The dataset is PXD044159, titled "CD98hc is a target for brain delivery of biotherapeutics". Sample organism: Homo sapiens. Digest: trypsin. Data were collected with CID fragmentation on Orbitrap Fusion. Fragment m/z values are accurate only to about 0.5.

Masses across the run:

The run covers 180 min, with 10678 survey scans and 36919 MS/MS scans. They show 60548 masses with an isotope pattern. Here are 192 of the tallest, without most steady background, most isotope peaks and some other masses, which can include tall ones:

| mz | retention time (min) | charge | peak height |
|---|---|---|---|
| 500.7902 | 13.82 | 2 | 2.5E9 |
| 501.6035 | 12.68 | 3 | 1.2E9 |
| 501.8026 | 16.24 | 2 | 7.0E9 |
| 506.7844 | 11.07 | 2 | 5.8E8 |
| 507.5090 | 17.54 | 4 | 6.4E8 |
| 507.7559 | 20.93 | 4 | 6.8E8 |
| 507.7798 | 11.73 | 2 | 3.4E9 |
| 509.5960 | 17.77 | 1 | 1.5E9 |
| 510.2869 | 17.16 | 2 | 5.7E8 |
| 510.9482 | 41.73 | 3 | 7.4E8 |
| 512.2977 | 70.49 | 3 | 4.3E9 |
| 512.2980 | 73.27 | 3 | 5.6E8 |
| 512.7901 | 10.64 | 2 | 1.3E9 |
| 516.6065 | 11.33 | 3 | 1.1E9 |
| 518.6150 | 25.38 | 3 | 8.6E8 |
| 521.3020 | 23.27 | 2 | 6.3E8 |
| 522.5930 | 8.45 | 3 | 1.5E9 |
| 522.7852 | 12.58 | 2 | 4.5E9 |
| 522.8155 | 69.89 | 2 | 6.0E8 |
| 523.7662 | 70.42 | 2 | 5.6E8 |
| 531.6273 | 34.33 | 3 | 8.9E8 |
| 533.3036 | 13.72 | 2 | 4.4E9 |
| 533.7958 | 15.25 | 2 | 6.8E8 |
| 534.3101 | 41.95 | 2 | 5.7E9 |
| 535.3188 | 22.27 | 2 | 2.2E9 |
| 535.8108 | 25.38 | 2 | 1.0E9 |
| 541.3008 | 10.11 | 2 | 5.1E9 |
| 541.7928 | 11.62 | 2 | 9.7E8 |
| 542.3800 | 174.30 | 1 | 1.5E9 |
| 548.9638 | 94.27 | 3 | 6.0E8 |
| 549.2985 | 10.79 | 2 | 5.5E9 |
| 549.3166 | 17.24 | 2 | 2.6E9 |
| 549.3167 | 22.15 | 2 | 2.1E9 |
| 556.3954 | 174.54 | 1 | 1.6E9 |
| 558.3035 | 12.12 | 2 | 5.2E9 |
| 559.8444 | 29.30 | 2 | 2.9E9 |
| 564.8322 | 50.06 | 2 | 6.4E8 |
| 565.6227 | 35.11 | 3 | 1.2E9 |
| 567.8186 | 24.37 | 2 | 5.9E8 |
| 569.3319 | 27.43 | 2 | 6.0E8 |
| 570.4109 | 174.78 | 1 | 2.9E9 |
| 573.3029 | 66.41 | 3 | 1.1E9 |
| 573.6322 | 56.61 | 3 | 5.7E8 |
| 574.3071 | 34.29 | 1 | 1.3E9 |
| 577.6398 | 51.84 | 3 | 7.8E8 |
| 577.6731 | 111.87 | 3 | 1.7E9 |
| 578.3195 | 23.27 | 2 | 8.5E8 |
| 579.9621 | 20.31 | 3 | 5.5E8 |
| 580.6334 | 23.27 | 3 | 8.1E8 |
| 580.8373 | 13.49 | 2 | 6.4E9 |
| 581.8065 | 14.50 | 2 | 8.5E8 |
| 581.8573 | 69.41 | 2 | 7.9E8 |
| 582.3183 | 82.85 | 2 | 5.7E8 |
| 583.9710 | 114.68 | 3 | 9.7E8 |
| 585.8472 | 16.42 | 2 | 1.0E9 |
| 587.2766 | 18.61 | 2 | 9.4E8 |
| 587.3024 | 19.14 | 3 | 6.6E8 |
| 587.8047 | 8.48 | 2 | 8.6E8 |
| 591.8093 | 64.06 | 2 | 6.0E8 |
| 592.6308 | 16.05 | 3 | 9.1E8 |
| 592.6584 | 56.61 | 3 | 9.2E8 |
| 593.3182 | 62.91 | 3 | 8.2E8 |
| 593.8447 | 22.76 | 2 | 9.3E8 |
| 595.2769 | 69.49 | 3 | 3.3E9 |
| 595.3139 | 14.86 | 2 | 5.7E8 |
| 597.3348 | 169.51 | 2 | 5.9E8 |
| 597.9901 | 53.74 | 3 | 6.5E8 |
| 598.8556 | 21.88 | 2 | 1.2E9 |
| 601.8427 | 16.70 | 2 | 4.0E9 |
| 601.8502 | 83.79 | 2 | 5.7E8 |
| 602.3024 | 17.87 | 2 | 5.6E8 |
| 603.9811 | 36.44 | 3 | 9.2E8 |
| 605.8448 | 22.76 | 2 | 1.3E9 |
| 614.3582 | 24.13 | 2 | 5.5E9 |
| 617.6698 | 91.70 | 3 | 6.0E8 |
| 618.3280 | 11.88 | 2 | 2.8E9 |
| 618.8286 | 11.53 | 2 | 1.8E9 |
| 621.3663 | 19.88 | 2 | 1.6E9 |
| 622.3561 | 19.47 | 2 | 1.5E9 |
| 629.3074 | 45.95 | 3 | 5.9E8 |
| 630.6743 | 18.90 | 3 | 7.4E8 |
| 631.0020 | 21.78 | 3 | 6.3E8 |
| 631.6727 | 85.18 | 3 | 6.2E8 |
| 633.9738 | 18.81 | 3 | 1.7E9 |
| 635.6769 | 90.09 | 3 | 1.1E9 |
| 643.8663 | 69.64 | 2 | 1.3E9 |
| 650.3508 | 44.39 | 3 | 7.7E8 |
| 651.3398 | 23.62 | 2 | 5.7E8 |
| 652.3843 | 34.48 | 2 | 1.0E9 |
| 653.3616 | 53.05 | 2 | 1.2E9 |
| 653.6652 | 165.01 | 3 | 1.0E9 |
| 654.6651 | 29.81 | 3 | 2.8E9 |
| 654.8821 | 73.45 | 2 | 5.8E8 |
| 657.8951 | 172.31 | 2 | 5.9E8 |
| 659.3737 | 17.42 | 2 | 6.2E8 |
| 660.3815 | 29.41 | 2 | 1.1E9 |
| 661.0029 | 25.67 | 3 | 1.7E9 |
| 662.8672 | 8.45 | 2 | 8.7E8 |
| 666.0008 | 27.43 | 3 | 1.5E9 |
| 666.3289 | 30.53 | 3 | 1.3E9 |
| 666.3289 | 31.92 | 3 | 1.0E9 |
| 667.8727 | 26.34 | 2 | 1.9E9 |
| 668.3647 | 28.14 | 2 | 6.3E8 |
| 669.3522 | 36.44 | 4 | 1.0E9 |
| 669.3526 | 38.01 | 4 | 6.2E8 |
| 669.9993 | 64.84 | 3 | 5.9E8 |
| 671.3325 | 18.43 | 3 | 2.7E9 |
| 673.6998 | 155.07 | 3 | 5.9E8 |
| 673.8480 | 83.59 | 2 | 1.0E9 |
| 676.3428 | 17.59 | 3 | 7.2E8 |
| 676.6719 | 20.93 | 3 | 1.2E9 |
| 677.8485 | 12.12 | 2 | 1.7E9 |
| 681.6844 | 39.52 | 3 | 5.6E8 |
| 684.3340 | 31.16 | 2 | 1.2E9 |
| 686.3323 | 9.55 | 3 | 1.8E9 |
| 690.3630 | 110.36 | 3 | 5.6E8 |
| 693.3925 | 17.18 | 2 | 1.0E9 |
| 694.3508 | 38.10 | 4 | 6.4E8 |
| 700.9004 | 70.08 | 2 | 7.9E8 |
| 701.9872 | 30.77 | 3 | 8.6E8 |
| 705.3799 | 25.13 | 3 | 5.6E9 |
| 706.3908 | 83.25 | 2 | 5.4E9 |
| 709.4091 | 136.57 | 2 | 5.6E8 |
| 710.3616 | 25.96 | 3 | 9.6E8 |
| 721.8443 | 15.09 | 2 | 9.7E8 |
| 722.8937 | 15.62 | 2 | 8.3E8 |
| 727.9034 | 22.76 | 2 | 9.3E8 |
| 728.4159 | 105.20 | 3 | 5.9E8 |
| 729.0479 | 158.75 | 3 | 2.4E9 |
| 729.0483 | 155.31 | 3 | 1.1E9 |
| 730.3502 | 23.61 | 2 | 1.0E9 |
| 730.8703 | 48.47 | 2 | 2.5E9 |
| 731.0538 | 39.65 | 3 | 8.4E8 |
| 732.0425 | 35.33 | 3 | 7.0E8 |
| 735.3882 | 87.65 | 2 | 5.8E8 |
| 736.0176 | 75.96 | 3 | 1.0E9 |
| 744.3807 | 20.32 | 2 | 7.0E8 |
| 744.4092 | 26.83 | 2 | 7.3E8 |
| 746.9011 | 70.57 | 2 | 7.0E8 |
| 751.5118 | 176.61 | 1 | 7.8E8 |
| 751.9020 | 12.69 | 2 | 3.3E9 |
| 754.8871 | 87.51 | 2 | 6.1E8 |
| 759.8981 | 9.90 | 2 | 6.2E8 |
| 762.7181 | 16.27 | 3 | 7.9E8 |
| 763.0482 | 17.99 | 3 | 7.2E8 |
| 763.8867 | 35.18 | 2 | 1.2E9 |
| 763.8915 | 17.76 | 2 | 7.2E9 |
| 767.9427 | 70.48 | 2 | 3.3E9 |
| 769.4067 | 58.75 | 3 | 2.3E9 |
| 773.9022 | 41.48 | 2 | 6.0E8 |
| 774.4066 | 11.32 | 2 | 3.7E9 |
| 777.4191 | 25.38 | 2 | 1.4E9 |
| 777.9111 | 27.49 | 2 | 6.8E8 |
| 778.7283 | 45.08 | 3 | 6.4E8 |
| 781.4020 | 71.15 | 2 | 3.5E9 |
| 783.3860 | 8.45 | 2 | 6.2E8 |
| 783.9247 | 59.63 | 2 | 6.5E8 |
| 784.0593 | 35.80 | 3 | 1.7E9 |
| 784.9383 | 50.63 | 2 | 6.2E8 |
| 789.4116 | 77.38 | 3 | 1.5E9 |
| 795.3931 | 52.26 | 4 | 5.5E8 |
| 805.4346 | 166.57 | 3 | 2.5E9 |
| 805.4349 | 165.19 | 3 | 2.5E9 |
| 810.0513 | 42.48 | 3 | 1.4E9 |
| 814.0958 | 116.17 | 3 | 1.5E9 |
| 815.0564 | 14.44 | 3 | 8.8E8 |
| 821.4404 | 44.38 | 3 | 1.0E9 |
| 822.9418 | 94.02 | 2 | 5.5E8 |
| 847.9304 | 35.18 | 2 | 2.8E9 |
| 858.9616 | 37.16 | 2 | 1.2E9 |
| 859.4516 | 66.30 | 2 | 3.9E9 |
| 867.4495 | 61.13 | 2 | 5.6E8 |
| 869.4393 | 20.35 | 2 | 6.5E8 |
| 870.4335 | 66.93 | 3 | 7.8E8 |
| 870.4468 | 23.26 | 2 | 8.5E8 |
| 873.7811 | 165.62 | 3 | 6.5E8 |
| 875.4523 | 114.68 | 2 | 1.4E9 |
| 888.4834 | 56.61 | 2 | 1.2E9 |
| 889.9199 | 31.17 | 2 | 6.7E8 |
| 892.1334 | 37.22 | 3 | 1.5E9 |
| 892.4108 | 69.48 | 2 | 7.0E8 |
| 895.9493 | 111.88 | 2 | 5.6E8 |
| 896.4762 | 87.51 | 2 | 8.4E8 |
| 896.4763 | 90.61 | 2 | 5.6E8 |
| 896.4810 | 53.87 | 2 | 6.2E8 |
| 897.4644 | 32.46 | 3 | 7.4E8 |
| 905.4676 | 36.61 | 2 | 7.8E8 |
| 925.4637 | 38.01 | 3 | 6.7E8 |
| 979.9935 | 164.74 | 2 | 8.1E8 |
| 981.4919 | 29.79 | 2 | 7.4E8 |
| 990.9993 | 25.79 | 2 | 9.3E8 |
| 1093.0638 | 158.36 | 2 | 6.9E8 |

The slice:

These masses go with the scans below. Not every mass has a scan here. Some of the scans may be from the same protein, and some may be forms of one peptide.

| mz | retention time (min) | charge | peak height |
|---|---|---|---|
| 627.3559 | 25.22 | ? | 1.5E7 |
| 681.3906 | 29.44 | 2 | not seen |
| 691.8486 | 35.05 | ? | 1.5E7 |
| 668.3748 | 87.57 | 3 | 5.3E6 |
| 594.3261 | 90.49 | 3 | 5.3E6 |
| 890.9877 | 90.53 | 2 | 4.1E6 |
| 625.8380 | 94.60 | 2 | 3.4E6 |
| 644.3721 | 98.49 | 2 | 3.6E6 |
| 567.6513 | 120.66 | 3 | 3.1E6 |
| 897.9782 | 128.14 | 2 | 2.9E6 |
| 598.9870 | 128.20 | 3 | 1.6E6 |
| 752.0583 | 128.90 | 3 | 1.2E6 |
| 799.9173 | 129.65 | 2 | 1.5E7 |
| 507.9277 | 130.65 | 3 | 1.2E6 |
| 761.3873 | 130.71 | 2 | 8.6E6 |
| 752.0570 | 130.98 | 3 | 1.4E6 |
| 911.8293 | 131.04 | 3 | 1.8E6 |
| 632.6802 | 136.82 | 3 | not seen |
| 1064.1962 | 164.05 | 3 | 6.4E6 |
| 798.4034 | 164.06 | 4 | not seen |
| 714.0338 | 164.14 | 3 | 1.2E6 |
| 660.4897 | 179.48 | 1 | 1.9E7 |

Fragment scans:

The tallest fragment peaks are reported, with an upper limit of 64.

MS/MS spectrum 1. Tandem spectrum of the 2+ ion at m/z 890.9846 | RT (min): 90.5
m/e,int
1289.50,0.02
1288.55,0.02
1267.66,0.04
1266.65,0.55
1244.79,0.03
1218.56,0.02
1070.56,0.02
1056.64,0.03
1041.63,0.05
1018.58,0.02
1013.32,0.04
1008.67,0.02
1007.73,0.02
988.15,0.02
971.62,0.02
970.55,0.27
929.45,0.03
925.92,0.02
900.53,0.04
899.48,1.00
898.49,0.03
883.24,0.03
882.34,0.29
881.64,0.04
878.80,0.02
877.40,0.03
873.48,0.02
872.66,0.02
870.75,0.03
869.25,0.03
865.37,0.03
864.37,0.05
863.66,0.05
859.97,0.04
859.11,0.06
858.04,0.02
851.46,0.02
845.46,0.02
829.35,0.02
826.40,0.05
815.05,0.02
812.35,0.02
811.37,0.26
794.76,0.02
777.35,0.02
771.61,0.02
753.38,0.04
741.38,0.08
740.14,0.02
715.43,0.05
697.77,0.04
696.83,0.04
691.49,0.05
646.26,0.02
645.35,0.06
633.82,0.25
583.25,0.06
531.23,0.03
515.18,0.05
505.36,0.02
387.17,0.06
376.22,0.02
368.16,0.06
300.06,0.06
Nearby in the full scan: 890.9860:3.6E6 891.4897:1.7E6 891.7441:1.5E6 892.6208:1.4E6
Potential peptides:
1. (+42.01)-SAVSQPQAAPSPLEK(+229.16) | confident
Protein: Actin-binding LIM protein 2 (ABLIM2, Q6H8Q1)
What each peak is: 300.06 is b3, 376.22 is y1, 387.17 is b4, 505.36 is y2, 515.18 is b5, 633.82 is y10++, 715.43 is y4, 741.38 is y12++, 811.37 is b8, 812.35 is b8 isotope, 826.40 is y14++, 864.37 is b9-H2O, 899.48 is y6, 900.53 is y6 isotope, 970.55 is y7, 971.62 is y7 isotope, 1041.63 is y8, 1266.65 is y10, 1267.66 is y10 isotope

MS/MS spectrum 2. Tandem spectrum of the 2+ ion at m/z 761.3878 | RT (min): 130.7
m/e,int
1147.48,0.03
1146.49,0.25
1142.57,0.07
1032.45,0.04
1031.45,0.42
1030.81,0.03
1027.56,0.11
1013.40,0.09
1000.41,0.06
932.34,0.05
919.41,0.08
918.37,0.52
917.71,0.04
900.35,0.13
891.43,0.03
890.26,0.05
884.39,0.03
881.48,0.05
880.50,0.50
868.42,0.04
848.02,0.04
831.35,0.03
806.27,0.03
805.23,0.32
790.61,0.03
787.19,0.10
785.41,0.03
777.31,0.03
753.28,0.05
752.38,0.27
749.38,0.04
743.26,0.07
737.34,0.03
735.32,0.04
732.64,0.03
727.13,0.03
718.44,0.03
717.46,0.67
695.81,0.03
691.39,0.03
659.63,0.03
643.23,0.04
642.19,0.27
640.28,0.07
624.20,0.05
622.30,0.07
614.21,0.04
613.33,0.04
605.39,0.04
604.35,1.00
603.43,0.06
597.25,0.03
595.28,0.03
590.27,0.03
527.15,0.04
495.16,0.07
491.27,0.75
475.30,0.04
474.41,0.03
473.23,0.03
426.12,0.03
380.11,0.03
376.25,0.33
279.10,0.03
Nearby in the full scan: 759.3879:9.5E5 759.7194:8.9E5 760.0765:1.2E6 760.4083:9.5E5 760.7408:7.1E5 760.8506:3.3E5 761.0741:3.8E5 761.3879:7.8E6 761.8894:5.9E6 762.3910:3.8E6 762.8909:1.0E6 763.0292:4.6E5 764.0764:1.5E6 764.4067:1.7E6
Potential peptides:
1. YDTDFYILDK(+229.16) | confident
Protein: Aspartate--tRNA ligase, cytoplasmic (DARS1, P14868)
What each peak is: 279.10 is b2, 376.25 is y1, 380.11 is b3, 473.23 is y2-H2O, 491.27 is y2, 495.16 is b4, 604.35 is y3, 605.39 is y3 isotope, 614.21 is a5, 622.30 is y8++, 624.20 is b5-H2O, 642.19 is b5, 643.23 is b5 isotope, 717.46 is y4, 718.44 is y4 isotope, 752.38 is precursor-H2O++, 777.31 is a6, 787.19 is b6-H2O, 805.23 is b6, 806.27 is b6 isotope, 880.50 is y5, 881.48 is y5 isotope, 900.35 is b7-H2O, 918.37 is b7, 919.41 is b7 isotope, 1013.40 is b8-H2O, 1027.56 is y6, 1031.45 is b8, 1032.45 is b8 isotope, 1142.57 is y7, 1146.49 is b9, 1147.48 is b9 isotope

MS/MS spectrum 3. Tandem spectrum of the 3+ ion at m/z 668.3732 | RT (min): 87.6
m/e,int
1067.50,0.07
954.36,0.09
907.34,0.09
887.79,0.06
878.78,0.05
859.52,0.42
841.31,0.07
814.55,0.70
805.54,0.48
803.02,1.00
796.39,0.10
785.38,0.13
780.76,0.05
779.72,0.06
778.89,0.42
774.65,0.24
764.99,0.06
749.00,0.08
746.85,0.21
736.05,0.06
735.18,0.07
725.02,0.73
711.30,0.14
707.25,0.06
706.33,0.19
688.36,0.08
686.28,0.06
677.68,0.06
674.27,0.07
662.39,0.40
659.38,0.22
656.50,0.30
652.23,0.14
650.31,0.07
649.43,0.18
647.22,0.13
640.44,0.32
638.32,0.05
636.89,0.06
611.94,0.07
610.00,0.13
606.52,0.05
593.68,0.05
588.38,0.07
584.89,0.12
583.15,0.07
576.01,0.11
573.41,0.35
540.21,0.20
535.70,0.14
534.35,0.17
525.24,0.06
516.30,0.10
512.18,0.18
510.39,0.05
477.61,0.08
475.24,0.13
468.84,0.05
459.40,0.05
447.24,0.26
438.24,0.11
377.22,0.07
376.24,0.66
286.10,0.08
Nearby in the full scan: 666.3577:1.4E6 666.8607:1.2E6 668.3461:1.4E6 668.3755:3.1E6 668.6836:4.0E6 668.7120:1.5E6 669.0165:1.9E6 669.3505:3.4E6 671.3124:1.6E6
Potential peptides:
1. EGVIGVTEEQVHHIVK(+229.16) | confident
Protein: SUN domain-containing protein 2 (SUN2, Q9UH99)
What each peak is: 286.10 is b3, 376.24 is y1, 377.22 is y1 isotope, 438.24 is b5-H2O, 475.24 is y2, 535.70 is y12+++, 573.41 is y13+++, 588.38 is y3, 610.00 is y8++, 638.32 is b7-H2O, 656.50 is b7, 662.39 is precursor-H2O+++, 674.27 is y9++, 725.02 is y10++, 764.99 is b14++, 774.65 is y11++, 785.38 is b8, 803.02 is y12++, 805.54 is b15-H2O++, 814.55 is b15++, 859.52 is y13++

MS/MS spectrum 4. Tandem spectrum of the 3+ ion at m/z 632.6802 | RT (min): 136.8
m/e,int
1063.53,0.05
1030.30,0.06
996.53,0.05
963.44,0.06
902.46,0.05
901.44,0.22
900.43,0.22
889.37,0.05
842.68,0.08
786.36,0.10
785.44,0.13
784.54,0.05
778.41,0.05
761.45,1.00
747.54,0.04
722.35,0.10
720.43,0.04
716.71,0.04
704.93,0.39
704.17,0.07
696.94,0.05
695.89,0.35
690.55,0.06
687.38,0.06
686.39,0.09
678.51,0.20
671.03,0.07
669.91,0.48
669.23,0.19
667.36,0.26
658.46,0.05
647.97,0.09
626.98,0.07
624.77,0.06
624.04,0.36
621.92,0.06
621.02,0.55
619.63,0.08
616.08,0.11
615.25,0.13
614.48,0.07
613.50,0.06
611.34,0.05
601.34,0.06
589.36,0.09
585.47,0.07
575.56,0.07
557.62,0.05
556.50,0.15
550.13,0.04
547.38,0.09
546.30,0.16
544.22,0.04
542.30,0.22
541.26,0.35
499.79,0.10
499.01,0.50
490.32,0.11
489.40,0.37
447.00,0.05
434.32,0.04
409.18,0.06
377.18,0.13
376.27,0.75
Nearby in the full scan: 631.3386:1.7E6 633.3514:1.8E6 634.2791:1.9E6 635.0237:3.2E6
Potential peptides:
1. (+229.16)-ELDVVDPDGSVPVGLR | probable
Protein: Leiomodin-1 (LMOD1, P29536)
What each peak is: 499.01 is y10++, 541.26 is y5, 556.50 is y11++, 669.23 is b11-H2O++ or b4-NH3, 678.51 is b11++, 686.39 is b4, 784.54 is y8, 785.44 is b5, 900.43 is b6, 996.53 is y10

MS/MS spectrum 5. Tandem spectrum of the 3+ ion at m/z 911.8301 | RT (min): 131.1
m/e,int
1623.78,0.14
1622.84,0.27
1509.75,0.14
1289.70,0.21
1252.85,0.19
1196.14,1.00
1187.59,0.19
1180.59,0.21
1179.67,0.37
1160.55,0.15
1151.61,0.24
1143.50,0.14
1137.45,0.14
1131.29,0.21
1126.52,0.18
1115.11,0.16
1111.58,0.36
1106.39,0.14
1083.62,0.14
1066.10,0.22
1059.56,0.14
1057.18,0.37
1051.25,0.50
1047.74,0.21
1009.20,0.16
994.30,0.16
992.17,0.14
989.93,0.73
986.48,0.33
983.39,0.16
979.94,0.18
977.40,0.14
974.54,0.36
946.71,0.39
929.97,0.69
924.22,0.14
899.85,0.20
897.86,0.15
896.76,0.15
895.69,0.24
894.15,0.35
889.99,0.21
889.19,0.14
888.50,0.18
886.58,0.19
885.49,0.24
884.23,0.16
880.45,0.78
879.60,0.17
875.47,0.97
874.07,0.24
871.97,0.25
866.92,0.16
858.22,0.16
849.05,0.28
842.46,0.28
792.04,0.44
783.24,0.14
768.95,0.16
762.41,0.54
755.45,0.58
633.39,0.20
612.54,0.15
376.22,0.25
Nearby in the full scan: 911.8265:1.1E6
Potential peptides:
1. (+229.16)-LPISDSPPDTQEIHVIEQEK(+229.16) | confident
Protein: Protein ELYS (AHCTF1, Q8WYP5)
What each peak is: 376.22 is y1, 633.39 is y3, 755.45 is b5 or b12++, 762.41 is y4, 792.04 is y11++, 842.46 is b6, 875.47 is y5, 880.45 is b14++, 897.86 is y13++, 929.97 is b15++, 946.71 is y14++, 974.54 is y6, 986.48 is b16++, 989.93 is y15++, 1047.74 is y16++, 1051.25 is b17++, 1111.58 is y7, 1115.11 is b18++, 1151.61 is b9, 1179.67 is b19++, 1196.14 is y19++, 1509.75 is b12, 1622.84 is b13, 1623.78 is b13 isotope

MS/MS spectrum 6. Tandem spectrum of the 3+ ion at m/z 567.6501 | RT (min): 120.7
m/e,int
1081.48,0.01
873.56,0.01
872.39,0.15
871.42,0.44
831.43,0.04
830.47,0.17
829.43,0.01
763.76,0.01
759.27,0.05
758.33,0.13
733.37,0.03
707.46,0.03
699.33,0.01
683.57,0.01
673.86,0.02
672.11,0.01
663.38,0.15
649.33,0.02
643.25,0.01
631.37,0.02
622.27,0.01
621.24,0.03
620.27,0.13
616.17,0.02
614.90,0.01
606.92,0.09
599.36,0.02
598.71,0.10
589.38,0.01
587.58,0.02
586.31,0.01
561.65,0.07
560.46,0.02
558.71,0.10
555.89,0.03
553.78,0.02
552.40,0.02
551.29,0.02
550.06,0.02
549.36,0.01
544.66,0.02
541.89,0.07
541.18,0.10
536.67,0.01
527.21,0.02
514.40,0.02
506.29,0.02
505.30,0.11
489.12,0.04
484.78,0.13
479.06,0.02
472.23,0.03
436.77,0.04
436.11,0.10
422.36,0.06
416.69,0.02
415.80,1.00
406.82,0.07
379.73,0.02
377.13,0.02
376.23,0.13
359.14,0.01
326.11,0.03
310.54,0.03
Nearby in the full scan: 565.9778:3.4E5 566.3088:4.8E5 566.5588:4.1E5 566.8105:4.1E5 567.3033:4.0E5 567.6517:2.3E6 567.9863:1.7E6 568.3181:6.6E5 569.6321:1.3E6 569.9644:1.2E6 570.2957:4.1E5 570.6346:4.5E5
Potential peptides:
1. RFPLEDIPLDEK(+229.16) | confident
Protein: 1-acyl-sn-glycerol-3-phosphate acyltransferase gamma (AGPAT3, Q9NRZ7)
What each peak is: 310.54 is y3++, 376.23 is y1, 377.13 is y1 isotope, 415.80 is y5++, 436.11 is b7++, 472.23 is y6++, 484.78 is b8++, 505.30 is y2, 506.29 is y2 isotope, 514.40 is b4, 541.18 is b9++, 561.65 is precursor-H2O+++, 598.71 is b10++, 620.27 is y3, 621.24 is y3 isotope, 663.38 is b11++, 733.37 is y4, 758.33 is b6, 759.27 is b6 isotope, 830.47 is y5, 831.43 is y5 isotope, 871.42 is b7, 872.39 is b7 isotope

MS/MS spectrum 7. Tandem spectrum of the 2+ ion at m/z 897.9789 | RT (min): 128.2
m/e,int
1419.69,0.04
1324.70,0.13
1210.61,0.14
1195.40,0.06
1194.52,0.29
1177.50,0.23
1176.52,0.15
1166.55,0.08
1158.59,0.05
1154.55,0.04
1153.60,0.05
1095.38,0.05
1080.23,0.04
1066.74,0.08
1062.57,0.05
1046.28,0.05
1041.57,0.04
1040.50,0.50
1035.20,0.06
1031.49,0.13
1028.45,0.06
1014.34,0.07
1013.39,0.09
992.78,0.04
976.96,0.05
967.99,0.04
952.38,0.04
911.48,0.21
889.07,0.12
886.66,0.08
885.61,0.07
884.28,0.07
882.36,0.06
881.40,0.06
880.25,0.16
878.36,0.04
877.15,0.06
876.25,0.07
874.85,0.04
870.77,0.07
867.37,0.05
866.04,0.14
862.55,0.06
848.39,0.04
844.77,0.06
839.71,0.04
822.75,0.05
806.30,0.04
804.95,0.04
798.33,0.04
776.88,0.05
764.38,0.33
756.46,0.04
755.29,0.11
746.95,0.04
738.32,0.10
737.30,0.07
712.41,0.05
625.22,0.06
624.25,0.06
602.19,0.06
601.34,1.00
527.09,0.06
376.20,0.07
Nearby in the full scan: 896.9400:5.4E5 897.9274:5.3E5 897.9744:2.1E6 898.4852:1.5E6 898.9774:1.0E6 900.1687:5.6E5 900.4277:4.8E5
Potential peptides:
1. ELEVNGIEFYPQK(+229.16) | confident
Protein: Neuronal-specific septin-3 (SEPTIN3, Q9UH03)
What each peak is: 376.20 is y1, 601.34 is y3, 602.19 is y3 isotope, 624.25 is b6-H2O, 625.22 is b6-NH3, 712.41 is y10++, 737.30 is b7-H2O, 738.32 is b7-NH3, 755.29 is b7, 756.46 is b7 isotope, 764.38 is y4, 776.88 is y11++, 867.37 is b8-NH3, 884.28 is b8, 889.07 is precursor-H2O++, 911.48 is y5, 1013.39 is b9-H2O, 1031.49 is b9, 1040.50 is y6, 1041.57 is y6 isotope, 1153.60 is y7, 1154.55 is y7 isotope, 1166.55 is a10, 1176.52 is b10-H2O, 1177.50 is b10-NH3, 1194.52 is b10, 1195.40 is b10 isotope, 1210.61 is y8, 1324.70 is y9, 1419.69 is b12

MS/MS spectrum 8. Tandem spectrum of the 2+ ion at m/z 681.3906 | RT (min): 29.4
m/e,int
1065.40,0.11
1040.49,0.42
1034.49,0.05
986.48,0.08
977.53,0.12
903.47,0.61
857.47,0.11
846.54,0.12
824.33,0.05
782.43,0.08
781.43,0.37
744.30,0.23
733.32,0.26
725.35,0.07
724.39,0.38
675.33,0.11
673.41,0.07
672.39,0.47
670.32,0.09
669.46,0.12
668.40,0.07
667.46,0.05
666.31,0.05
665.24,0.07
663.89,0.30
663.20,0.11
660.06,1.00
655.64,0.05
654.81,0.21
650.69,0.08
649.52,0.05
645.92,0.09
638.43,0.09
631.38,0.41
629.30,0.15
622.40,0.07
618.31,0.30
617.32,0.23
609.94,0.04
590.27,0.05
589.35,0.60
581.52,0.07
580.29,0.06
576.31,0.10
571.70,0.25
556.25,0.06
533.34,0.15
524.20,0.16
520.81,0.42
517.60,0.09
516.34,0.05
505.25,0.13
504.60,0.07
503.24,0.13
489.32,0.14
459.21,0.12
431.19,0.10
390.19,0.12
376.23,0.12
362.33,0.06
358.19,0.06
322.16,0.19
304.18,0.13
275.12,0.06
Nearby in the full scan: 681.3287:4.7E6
Potential peptides:
1. ALHHGIDLEK(+229.16) | confident
Protein: Aspartate--tRNA ligase, cytoplasmic (DARS1, P14868)
What each peak is: 304.18 is b3-H2O, 322.16 is b3, 358.19 is y1-H2O, 376.23 is y1, 431.19 is a4, 459.21 is b4, 505.25 is y2, 516.34 is b5, 520.81 is y7++, 580.29 is y8-H2O++, 589.35 is y8++, 618.31 is y3, 629.30 is b6, 645.92 is y9++, 672.39 is precursor-H2O++, 733.32 is y4, 744.30 is b7, 846.54 is y5, 857.47 is b8, 903.47 is y6, 986.48 is b9, 1040.49 is y7

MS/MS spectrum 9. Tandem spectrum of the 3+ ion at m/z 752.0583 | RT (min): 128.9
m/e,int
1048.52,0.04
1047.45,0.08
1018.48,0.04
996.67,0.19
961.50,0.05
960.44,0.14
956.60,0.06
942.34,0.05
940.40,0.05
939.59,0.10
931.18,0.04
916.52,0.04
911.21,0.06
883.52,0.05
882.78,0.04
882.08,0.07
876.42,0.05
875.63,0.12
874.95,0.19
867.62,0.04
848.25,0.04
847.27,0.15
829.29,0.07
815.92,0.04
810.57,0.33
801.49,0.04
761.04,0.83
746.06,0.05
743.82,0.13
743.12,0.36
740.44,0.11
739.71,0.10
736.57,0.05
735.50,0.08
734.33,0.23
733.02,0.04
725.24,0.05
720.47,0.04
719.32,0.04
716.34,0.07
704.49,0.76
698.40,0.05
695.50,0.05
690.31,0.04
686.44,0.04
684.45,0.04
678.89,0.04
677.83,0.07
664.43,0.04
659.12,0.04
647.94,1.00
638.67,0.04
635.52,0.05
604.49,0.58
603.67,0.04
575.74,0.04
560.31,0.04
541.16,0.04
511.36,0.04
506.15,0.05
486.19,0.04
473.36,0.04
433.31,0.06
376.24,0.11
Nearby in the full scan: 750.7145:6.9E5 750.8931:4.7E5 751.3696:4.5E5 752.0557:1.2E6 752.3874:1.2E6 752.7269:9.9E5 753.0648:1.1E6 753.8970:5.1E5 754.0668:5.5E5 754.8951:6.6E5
Potential peptides:
1. FDGGEEVLISGEFNDLRK(+229.16) | confident
Protein: 2,4-dienoyl-CoA reductase [(3E)-enoyl-CoA-producing], mitochondrial (DECR1, Q16698)
What each peak is: 376.24 is y1, 506.15 is b5, 604.49 is y8++, 647.94 is y9++, 704.49 is y10++, 734.33 is b7, 735.50 is b7 isotope, 761.04 is y11++, 810.57 is y12++, 847.27 is b8, 848.25 is b8 isotope, 874.95 is y13++, 939.59 is y14++, 960.44 is b9, 961.50 is b9 isotope, 996.67 is y16++, 1047.45 is b10, 1048.52 is b10 isotope

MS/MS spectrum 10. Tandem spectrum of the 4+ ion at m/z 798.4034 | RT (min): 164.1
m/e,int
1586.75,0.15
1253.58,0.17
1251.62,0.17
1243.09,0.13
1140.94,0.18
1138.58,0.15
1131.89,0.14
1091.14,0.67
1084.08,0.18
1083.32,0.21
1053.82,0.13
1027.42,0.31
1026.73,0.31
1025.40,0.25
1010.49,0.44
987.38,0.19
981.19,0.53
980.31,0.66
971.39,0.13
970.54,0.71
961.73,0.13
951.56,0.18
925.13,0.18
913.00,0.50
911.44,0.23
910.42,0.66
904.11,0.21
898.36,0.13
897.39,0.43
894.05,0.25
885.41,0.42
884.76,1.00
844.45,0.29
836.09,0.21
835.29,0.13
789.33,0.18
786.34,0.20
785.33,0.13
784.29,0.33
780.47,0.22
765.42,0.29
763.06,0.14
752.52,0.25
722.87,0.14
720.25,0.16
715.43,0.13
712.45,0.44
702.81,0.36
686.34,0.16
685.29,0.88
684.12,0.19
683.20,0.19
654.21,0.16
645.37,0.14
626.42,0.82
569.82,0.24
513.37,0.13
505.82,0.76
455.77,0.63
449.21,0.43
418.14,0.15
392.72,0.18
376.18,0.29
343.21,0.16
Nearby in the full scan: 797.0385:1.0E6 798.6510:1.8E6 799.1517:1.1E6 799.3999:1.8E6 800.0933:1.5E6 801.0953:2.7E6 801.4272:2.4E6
Potential peptides:
1. (+229.16)-AEPQELLQLDGYTVDYTDPQPGLEGGR | probable
Protein: Calcium-dependent secretion activator 1 (CADPS, Q9ULU8)
What each peak is: 343.21 is y7++, 418.14 is y4, 449.21 is b6++, 455.77 is y9++, 505.82 is b7++, 513.37 is y10++, 626.42 is b9++, 645.37 is y12++, 685.29 is y7, 686.34 is y7 isotope, 702.81 is y13++, 712.45 is b11++, 752.52 is y14++, 784.29 is b5, 785.33 is b5 isotope, 844.45 is b13++, 884.76 is y16++ or b14-H2O++, 894.05 is b14++, 897.39 is b6, 898.36 is b6 isotope, 910.42 is y9, 911.44 is y9 isotope, 913.00 is y17++, 951.56 is b15++, 970.54 is y18++, 1010.49 is b7, 1025.40 is y10, 1026.73 is y19++, 1091.14 is y20++, 1138.58 is b8, 1140.94 is b18++, 1251.62 is b9, 1253.58 is b20++, 1586.75 is b12

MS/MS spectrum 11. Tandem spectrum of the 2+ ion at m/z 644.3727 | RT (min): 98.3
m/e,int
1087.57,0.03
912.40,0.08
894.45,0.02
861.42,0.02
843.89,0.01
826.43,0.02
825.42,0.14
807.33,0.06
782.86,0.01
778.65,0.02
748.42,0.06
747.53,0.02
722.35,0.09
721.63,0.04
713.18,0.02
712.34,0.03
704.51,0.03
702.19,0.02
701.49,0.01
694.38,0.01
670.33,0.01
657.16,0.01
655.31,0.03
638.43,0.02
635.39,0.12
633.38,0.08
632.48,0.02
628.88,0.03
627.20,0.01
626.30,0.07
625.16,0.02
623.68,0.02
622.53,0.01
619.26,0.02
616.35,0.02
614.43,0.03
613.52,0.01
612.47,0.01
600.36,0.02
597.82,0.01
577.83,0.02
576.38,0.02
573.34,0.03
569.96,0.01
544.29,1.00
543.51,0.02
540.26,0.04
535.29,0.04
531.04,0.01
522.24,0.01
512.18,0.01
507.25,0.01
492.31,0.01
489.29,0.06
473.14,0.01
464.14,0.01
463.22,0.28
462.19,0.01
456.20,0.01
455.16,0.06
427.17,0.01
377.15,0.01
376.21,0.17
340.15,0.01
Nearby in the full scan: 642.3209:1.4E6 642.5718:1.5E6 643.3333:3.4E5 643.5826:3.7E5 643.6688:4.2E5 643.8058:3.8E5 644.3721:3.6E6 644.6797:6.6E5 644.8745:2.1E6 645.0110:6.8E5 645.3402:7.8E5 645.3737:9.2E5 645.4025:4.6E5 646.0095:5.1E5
Potential peptides:
1. SLPEIDGLSK(+229.16) | confident
Protein: Calcium-dependent secretion activator 1 (CADPS, Q9ULU8) (or a close relative)
What each peak is: 376.21 is y1, 377.15 is y1 isotope, 463.22 is y2, 464.14 is y2 isotope, 535.29 is y8-H2O++, 540.26 is b5, 544.29 is y8++, 576.38 is y3, 633.38 is y4, 635.39 is precursor-H2O++, 655.31 is b6, 712.34 is b7, 713.18 is b7 isotope, 748.42 is y5, 807.33 is b8-H2O, 825.42 is b8, 826.43 is b8 isotope, 861.42 is y6, 894.45 is b9-H2O, 912.40 is b9, 1087.57 is y8

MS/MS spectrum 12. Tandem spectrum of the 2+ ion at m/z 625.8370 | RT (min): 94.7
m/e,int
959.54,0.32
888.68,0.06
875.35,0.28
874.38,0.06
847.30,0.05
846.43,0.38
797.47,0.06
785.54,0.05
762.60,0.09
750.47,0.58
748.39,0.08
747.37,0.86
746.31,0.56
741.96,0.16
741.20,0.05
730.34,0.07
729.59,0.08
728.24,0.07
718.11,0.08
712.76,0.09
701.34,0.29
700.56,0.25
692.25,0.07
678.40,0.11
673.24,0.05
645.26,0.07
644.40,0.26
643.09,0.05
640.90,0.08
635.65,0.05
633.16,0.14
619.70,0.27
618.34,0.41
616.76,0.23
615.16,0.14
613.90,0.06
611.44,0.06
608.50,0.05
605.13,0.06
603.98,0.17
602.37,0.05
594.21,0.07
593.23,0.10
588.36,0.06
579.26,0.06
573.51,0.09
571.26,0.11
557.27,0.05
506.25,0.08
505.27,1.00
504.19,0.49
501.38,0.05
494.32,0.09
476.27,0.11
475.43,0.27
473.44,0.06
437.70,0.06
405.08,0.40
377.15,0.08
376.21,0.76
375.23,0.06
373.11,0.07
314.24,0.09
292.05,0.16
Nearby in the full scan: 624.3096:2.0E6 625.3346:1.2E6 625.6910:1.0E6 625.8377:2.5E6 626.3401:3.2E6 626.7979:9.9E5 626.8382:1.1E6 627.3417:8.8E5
Potential peptides:
1. MC(+57.02)LVEIEK(+229.16) | confident
Protein: NADH-ubiquinone oxidoreductase 75 kDa subunit, mitochondrial (NDUFS1, P28331)
What each peak is: 292.05 is b2, 376.21 is y1, 405.08 is b3, 504.19 is b4, 505.27 is y2, 506.25 is y2 isotope, 615.16 is b5-H2O, 616.76 is precursor-H2O++, 618.34 is y3, 633.16 is b5, 728.24 is b6-H2O, 746.31 is b6, 747.37 is y4, 748.39 is y4 isotope, 846.43 is y5, 875.35 is b7, 959.54 is y6

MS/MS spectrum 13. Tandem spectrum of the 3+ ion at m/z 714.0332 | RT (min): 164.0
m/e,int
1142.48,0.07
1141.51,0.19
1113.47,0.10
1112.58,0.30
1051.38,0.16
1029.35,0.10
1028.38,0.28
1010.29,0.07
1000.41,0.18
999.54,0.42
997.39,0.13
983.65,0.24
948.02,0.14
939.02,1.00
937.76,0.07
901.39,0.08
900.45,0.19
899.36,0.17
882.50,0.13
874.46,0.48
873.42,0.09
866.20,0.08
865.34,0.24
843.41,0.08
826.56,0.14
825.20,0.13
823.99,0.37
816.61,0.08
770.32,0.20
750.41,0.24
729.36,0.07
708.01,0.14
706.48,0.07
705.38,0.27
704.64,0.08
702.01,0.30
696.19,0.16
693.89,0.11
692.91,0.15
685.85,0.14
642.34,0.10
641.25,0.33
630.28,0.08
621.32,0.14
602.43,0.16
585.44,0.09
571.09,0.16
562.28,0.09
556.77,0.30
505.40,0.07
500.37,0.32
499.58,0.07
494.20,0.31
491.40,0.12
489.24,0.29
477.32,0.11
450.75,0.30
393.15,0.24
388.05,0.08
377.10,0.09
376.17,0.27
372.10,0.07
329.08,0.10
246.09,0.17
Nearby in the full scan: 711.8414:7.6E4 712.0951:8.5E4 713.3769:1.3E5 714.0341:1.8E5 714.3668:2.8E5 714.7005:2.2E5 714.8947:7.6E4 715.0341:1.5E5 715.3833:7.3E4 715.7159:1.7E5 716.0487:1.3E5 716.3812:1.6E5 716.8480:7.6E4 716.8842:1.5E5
Potential peptides:
1. (+229.16)-TLADVNGVIEEEFTM(+15.99)AR | confident
Protein: Kinesin heavy chain isoform 5C (KIF5C, O60282)
What each peak is: 246.09 is y2, 376.17 is y3-NH3, 377.10 is y3-NH3 isotope, 393.15 is y3, 491.40 is b8-H2O++, 494.20 is y4, 500.37 is b8++, 556.77 is b9++, 571.09 is y9++, 630.28 is b4, 641.25 is y5, 642.34 is y5 isotope, 685.85 is b11++, 708.01 is precursor-H2O+++, 729.36 is b5, 750.41 is b12++, 770.32 is y6, 823.99 is b13++, 843.41 is b6, 874.46 is b14++, 882.50 is b7-H2O, 899.36 is y7, 900.45 is b7, 901.39 is b7 isotope, 939.02 is b15-H2O++, 948.02 is b15++, 983.65 is b16++, 999.54 is b8, 1000.41 is b8 isotope, 1010.29 is y8-H2O, 1028.38 is y8, 1029.35 is y8 isotope, 1112.58 is b9, 1113.47 is b9 isotope, 1141.51 is y9, 1142.48 is y9 isotope

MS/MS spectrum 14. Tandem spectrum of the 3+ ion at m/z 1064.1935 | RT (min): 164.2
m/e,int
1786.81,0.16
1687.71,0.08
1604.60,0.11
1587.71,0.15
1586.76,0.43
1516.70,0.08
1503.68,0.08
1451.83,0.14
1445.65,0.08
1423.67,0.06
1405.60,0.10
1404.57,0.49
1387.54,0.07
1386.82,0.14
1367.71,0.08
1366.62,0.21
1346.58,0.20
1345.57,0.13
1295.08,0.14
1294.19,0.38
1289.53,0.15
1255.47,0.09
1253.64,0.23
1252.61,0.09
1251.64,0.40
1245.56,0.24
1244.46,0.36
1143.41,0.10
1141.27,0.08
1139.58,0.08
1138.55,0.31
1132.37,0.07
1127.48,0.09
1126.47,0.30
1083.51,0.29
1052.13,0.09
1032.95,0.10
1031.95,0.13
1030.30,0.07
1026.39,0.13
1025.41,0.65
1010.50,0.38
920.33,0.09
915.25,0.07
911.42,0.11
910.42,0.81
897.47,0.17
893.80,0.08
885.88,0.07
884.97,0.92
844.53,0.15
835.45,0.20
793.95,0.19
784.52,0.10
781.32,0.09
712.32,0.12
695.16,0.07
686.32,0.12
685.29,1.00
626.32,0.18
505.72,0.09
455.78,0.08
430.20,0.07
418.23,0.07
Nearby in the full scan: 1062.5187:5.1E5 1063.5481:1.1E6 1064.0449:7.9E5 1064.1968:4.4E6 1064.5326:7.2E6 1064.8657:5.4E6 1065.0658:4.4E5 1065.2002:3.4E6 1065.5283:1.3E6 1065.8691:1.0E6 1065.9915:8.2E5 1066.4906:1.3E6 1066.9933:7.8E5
Same neutral mass as scan 10, at another charge and at about the same time. Shared peaks include that scan's b14++, b18++, b20++, y4, y7, y9, y9++ and y10.
Potential peptides:
1. (+229.16)-AEPQELLQLDGYTVDYTDPQPGLEGGR | confident
Protein: Calcium-dependent secretion activator 1 (CADPS, Q9ULU8)
What each peak is: 418.23 is y4, 430.20 is b2, 455.78 is y9++, 505.72 is b7++, 626.32 is b9++, 685.29 is y7, 686.32 is y7 isotope, 712.32 is b11++, 793.95 is y15-H2O++ or b12++, 835.45 is b13-H2O++, 844.53 is b13++, 893.80 is b14++, 897.47 is b6, 910.42 is y9, 911.42 is y9 isotope, 1010.50 is b7, 1025.41 is y10, 1026.39 is y10 isotope, 1083.51 is b17++, 1126.47 is y11, 1127.48 is y11 isotope, 1138.55 is b8, 1139.58 is b8 isotope, 1141.27 is b18++, 1244.46 is b20-H2O++, 1251.64 is b9, 1252.61 is b9 isotope, 1253.64 is b20++, 1289.53 is y12, 1366.62 is b10, 1367.71 is b10 isotope, 1404.57 is y13, 1405.60 is y13 isotope, 1423.67 is b11, 1445.65 is y26++, 1451.83 is b24++, 1503.68 is y14, 1586.76 is b12, 1587.71 is b12 isotope, 1604.60 is y15, 1687.71 is b13, 1786.81 is b14

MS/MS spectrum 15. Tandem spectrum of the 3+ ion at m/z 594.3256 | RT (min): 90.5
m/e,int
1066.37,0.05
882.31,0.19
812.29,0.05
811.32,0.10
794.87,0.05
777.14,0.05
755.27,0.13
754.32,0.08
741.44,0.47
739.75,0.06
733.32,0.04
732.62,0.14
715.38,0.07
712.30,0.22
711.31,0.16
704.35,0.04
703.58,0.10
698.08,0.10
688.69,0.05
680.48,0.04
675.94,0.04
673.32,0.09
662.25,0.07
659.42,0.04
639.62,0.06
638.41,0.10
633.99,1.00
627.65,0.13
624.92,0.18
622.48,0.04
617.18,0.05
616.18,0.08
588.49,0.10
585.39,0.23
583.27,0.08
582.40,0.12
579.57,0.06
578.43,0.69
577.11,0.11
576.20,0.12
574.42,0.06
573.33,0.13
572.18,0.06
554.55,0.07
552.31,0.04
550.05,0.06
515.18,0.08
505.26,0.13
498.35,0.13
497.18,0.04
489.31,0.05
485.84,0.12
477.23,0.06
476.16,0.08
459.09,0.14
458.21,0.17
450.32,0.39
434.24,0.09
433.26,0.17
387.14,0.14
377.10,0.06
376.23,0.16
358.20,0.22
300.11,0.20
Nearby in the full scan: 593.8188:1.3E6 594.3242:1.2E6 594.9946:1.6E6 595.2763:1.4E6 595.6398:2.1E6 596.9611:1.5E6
Same neutral mass as scan 1, at another charge and at about the same time. The peaks in common include scan 1's b4, b5, b8, y1, y2, y4, y10++ and y12++.
Potential peptides:
1. (+42.01)-SAVSQPQAAPSPLEK(+229.16) | confident
Protein: Actin-binding LIM protein 2 (ABLIM2, Q6H8Q1)
What each peak is: 300.11 is b3, 358.20 is y1-H2O or y4++, 376.23 is y1, 377.10 is y1 isotope, 387.14 is b4, 450.32 is y6++, 485.84 is y7++, 497.18 is b5-H2O, 505.26 is y2, 515.18 is b5, 573.33 is b12-H2O++, 582.40 is b12++, 585.39 is y9++, 588.49 is precursor-H2O+++, 624.92 is y10-H2O++, 633.99 is y10++, 698.08 is y11++, 703.58 is b14++, 715.38 is y4, 741.44 is y12++, 811.32 is b8, 812.29 is b8 isotope, 882.31 is b9, 1066.37 is b11

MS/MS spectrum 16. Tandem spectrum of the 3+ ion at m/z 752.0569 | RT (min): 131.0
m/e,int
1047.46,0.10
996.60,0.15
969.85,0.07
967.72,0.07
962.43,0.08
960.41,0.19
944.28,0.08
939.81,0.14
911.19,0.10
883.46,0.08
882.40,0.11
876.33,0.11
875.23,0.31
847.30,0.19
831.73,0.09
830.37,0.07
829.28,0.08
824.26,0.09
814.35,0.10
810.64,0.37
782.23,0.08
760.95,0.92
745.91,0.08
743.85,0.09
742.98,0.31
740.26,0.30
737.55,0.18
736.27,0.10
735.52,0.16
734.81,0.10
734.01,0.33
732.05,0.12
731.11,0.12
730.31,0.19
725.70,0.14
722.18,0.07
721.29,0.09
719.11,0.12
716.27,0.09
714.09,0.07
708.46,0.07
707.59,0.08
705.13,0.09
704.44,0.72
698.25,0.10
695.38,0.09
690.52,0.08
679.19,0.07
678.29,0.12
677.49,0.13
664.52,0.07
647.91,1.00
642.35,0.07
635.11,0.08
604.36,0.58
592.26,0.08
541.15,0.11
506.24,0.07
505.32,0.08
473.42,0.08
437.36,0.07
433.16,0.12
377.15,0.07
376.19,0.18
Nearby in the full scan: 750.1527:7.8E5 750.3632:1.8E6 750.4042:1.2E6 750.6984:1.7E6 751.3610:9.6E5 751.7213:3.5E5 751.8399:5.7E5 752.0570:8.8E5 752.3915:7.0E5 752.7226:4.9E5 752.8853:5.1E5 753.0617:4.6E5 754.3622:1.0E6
Same precursor as scan 9, but 2 min later. The peaks in common include scan 9's y1, y8++, y9++, y10++, y11++, y12++, y13++ and y16++.
Potential peptides:
1. FDGGEEVLISGEFNDLRK(+229.16) | confident
Protein: 2,4-dienoyl-CoA reductase [(3E)-enoyl-CoA-producing], mitochondrial (DECR1, Q16698)
What each peak is: 376.19 is y1, 604.36 is y8++, 635.11 is b6, 647.91 is y9++, 704.44 is y10++, 716.27 is b7-H2O, 760.95 is y11++, 810.64 is y12++, 829.28 is b8-H2O, 847.30 is b8, 875.23 is y13++, 939.81 is b17++ or y14++, 960.41 is b9, 996.60 is y16++, 1047.46 is b10

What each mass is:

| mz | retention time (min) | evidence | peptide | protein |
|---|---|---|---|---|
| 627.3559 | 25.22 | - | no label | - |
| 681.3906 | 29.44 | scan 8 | ALHHGIDLEK(+229.16) | DARS1 |
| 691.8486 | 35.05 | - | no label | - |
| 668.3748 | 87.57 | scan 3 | EGVIGVTEEQVHHIVK(+229.16) | SUN2 |
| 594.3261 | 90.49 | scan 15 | (+42.01)-SAVSQPQAAPSPLEK(+229.16) | ABLIM2 |
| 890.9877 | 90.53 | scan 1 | (+42.01)-SAVSQPQAAPSPLEK(+229.16) | ABLIM2 |
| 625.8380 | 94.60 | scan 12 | MC(+57.02)LVEIEK(+229.16) | NDUFS1 |
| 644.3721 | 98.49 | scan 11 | SLPEIDGLSK(+229.16) | CADPS (or a close relative) |
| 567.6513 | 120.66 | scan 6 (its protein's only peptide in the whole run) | RFPLEDIPLDEK(+229.16) | AGPAT3 (rests on one peptide) |
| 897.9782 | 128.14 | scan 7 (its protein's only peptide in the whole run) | ELEVNGIEFYPQK(+229.16) | SEPTIN3 (rests on one peptide) |
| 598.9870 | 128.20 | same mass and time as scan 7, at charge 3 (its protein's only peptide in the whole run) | ELEVNGIEFYPQK(+229.16) | SEPTIN3 (rests on one peptide) |
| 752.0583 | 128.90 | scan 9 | FDGGEEVLISGEFNDLRK(+229.16) | DECR1 |
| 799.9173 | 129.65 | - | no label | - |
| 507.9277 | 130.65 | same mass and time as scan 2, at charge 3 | YDTDFYILDK(+229.16) | DARS1 |
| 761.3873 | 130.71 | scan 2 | YDTDFYILDK(+229.16) | DARS1 |
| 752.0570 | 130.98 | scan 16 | FDGGEEVLISGEFNDLRK(+229.16) | DECR1 |
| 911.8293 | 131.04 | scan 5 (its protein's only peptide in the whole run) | (+229.16)-LPISDSPPDTQEIHVIEQEK(+229.16) | AHCTF1 (rests on one peptide) |
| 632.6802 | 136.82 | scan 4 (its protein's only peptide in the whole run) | (+229.16)-ELDVVDPDGSVPVGLR | LMOD1 (rests on one peptide) |
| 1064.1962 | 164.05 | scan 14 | (+229.16)-AEPQELLQLDGYTVDYTDPQPGLEGGR | CADPS |
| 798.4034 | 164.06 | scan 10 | (+229.16)-AEPQELLQLDGYTVDYTDPQPGLEGGR | CADPS |
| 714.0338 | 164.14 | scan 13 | (+229.16)-TLADVNGVIEEEFTM(+15.99)AR | KIF5C |
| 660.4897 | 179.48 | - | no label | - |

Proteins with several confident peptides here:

- Scans 2 and 8: 2 peptides of Aspartate--tRNA ligase, cytoplasmic (DARS1, P14868). These scans cover residues 384-393 and 442-451 of its 501 residues.
- Scans 10, 11 and 14: 2 peptides of Calcium-dependent secretion activator 1 (CADPS, Q9ULU8). These scans cover residues 221-230 and 564-590 of its 1353 residues. 1 of the peptides could also come from a close relative.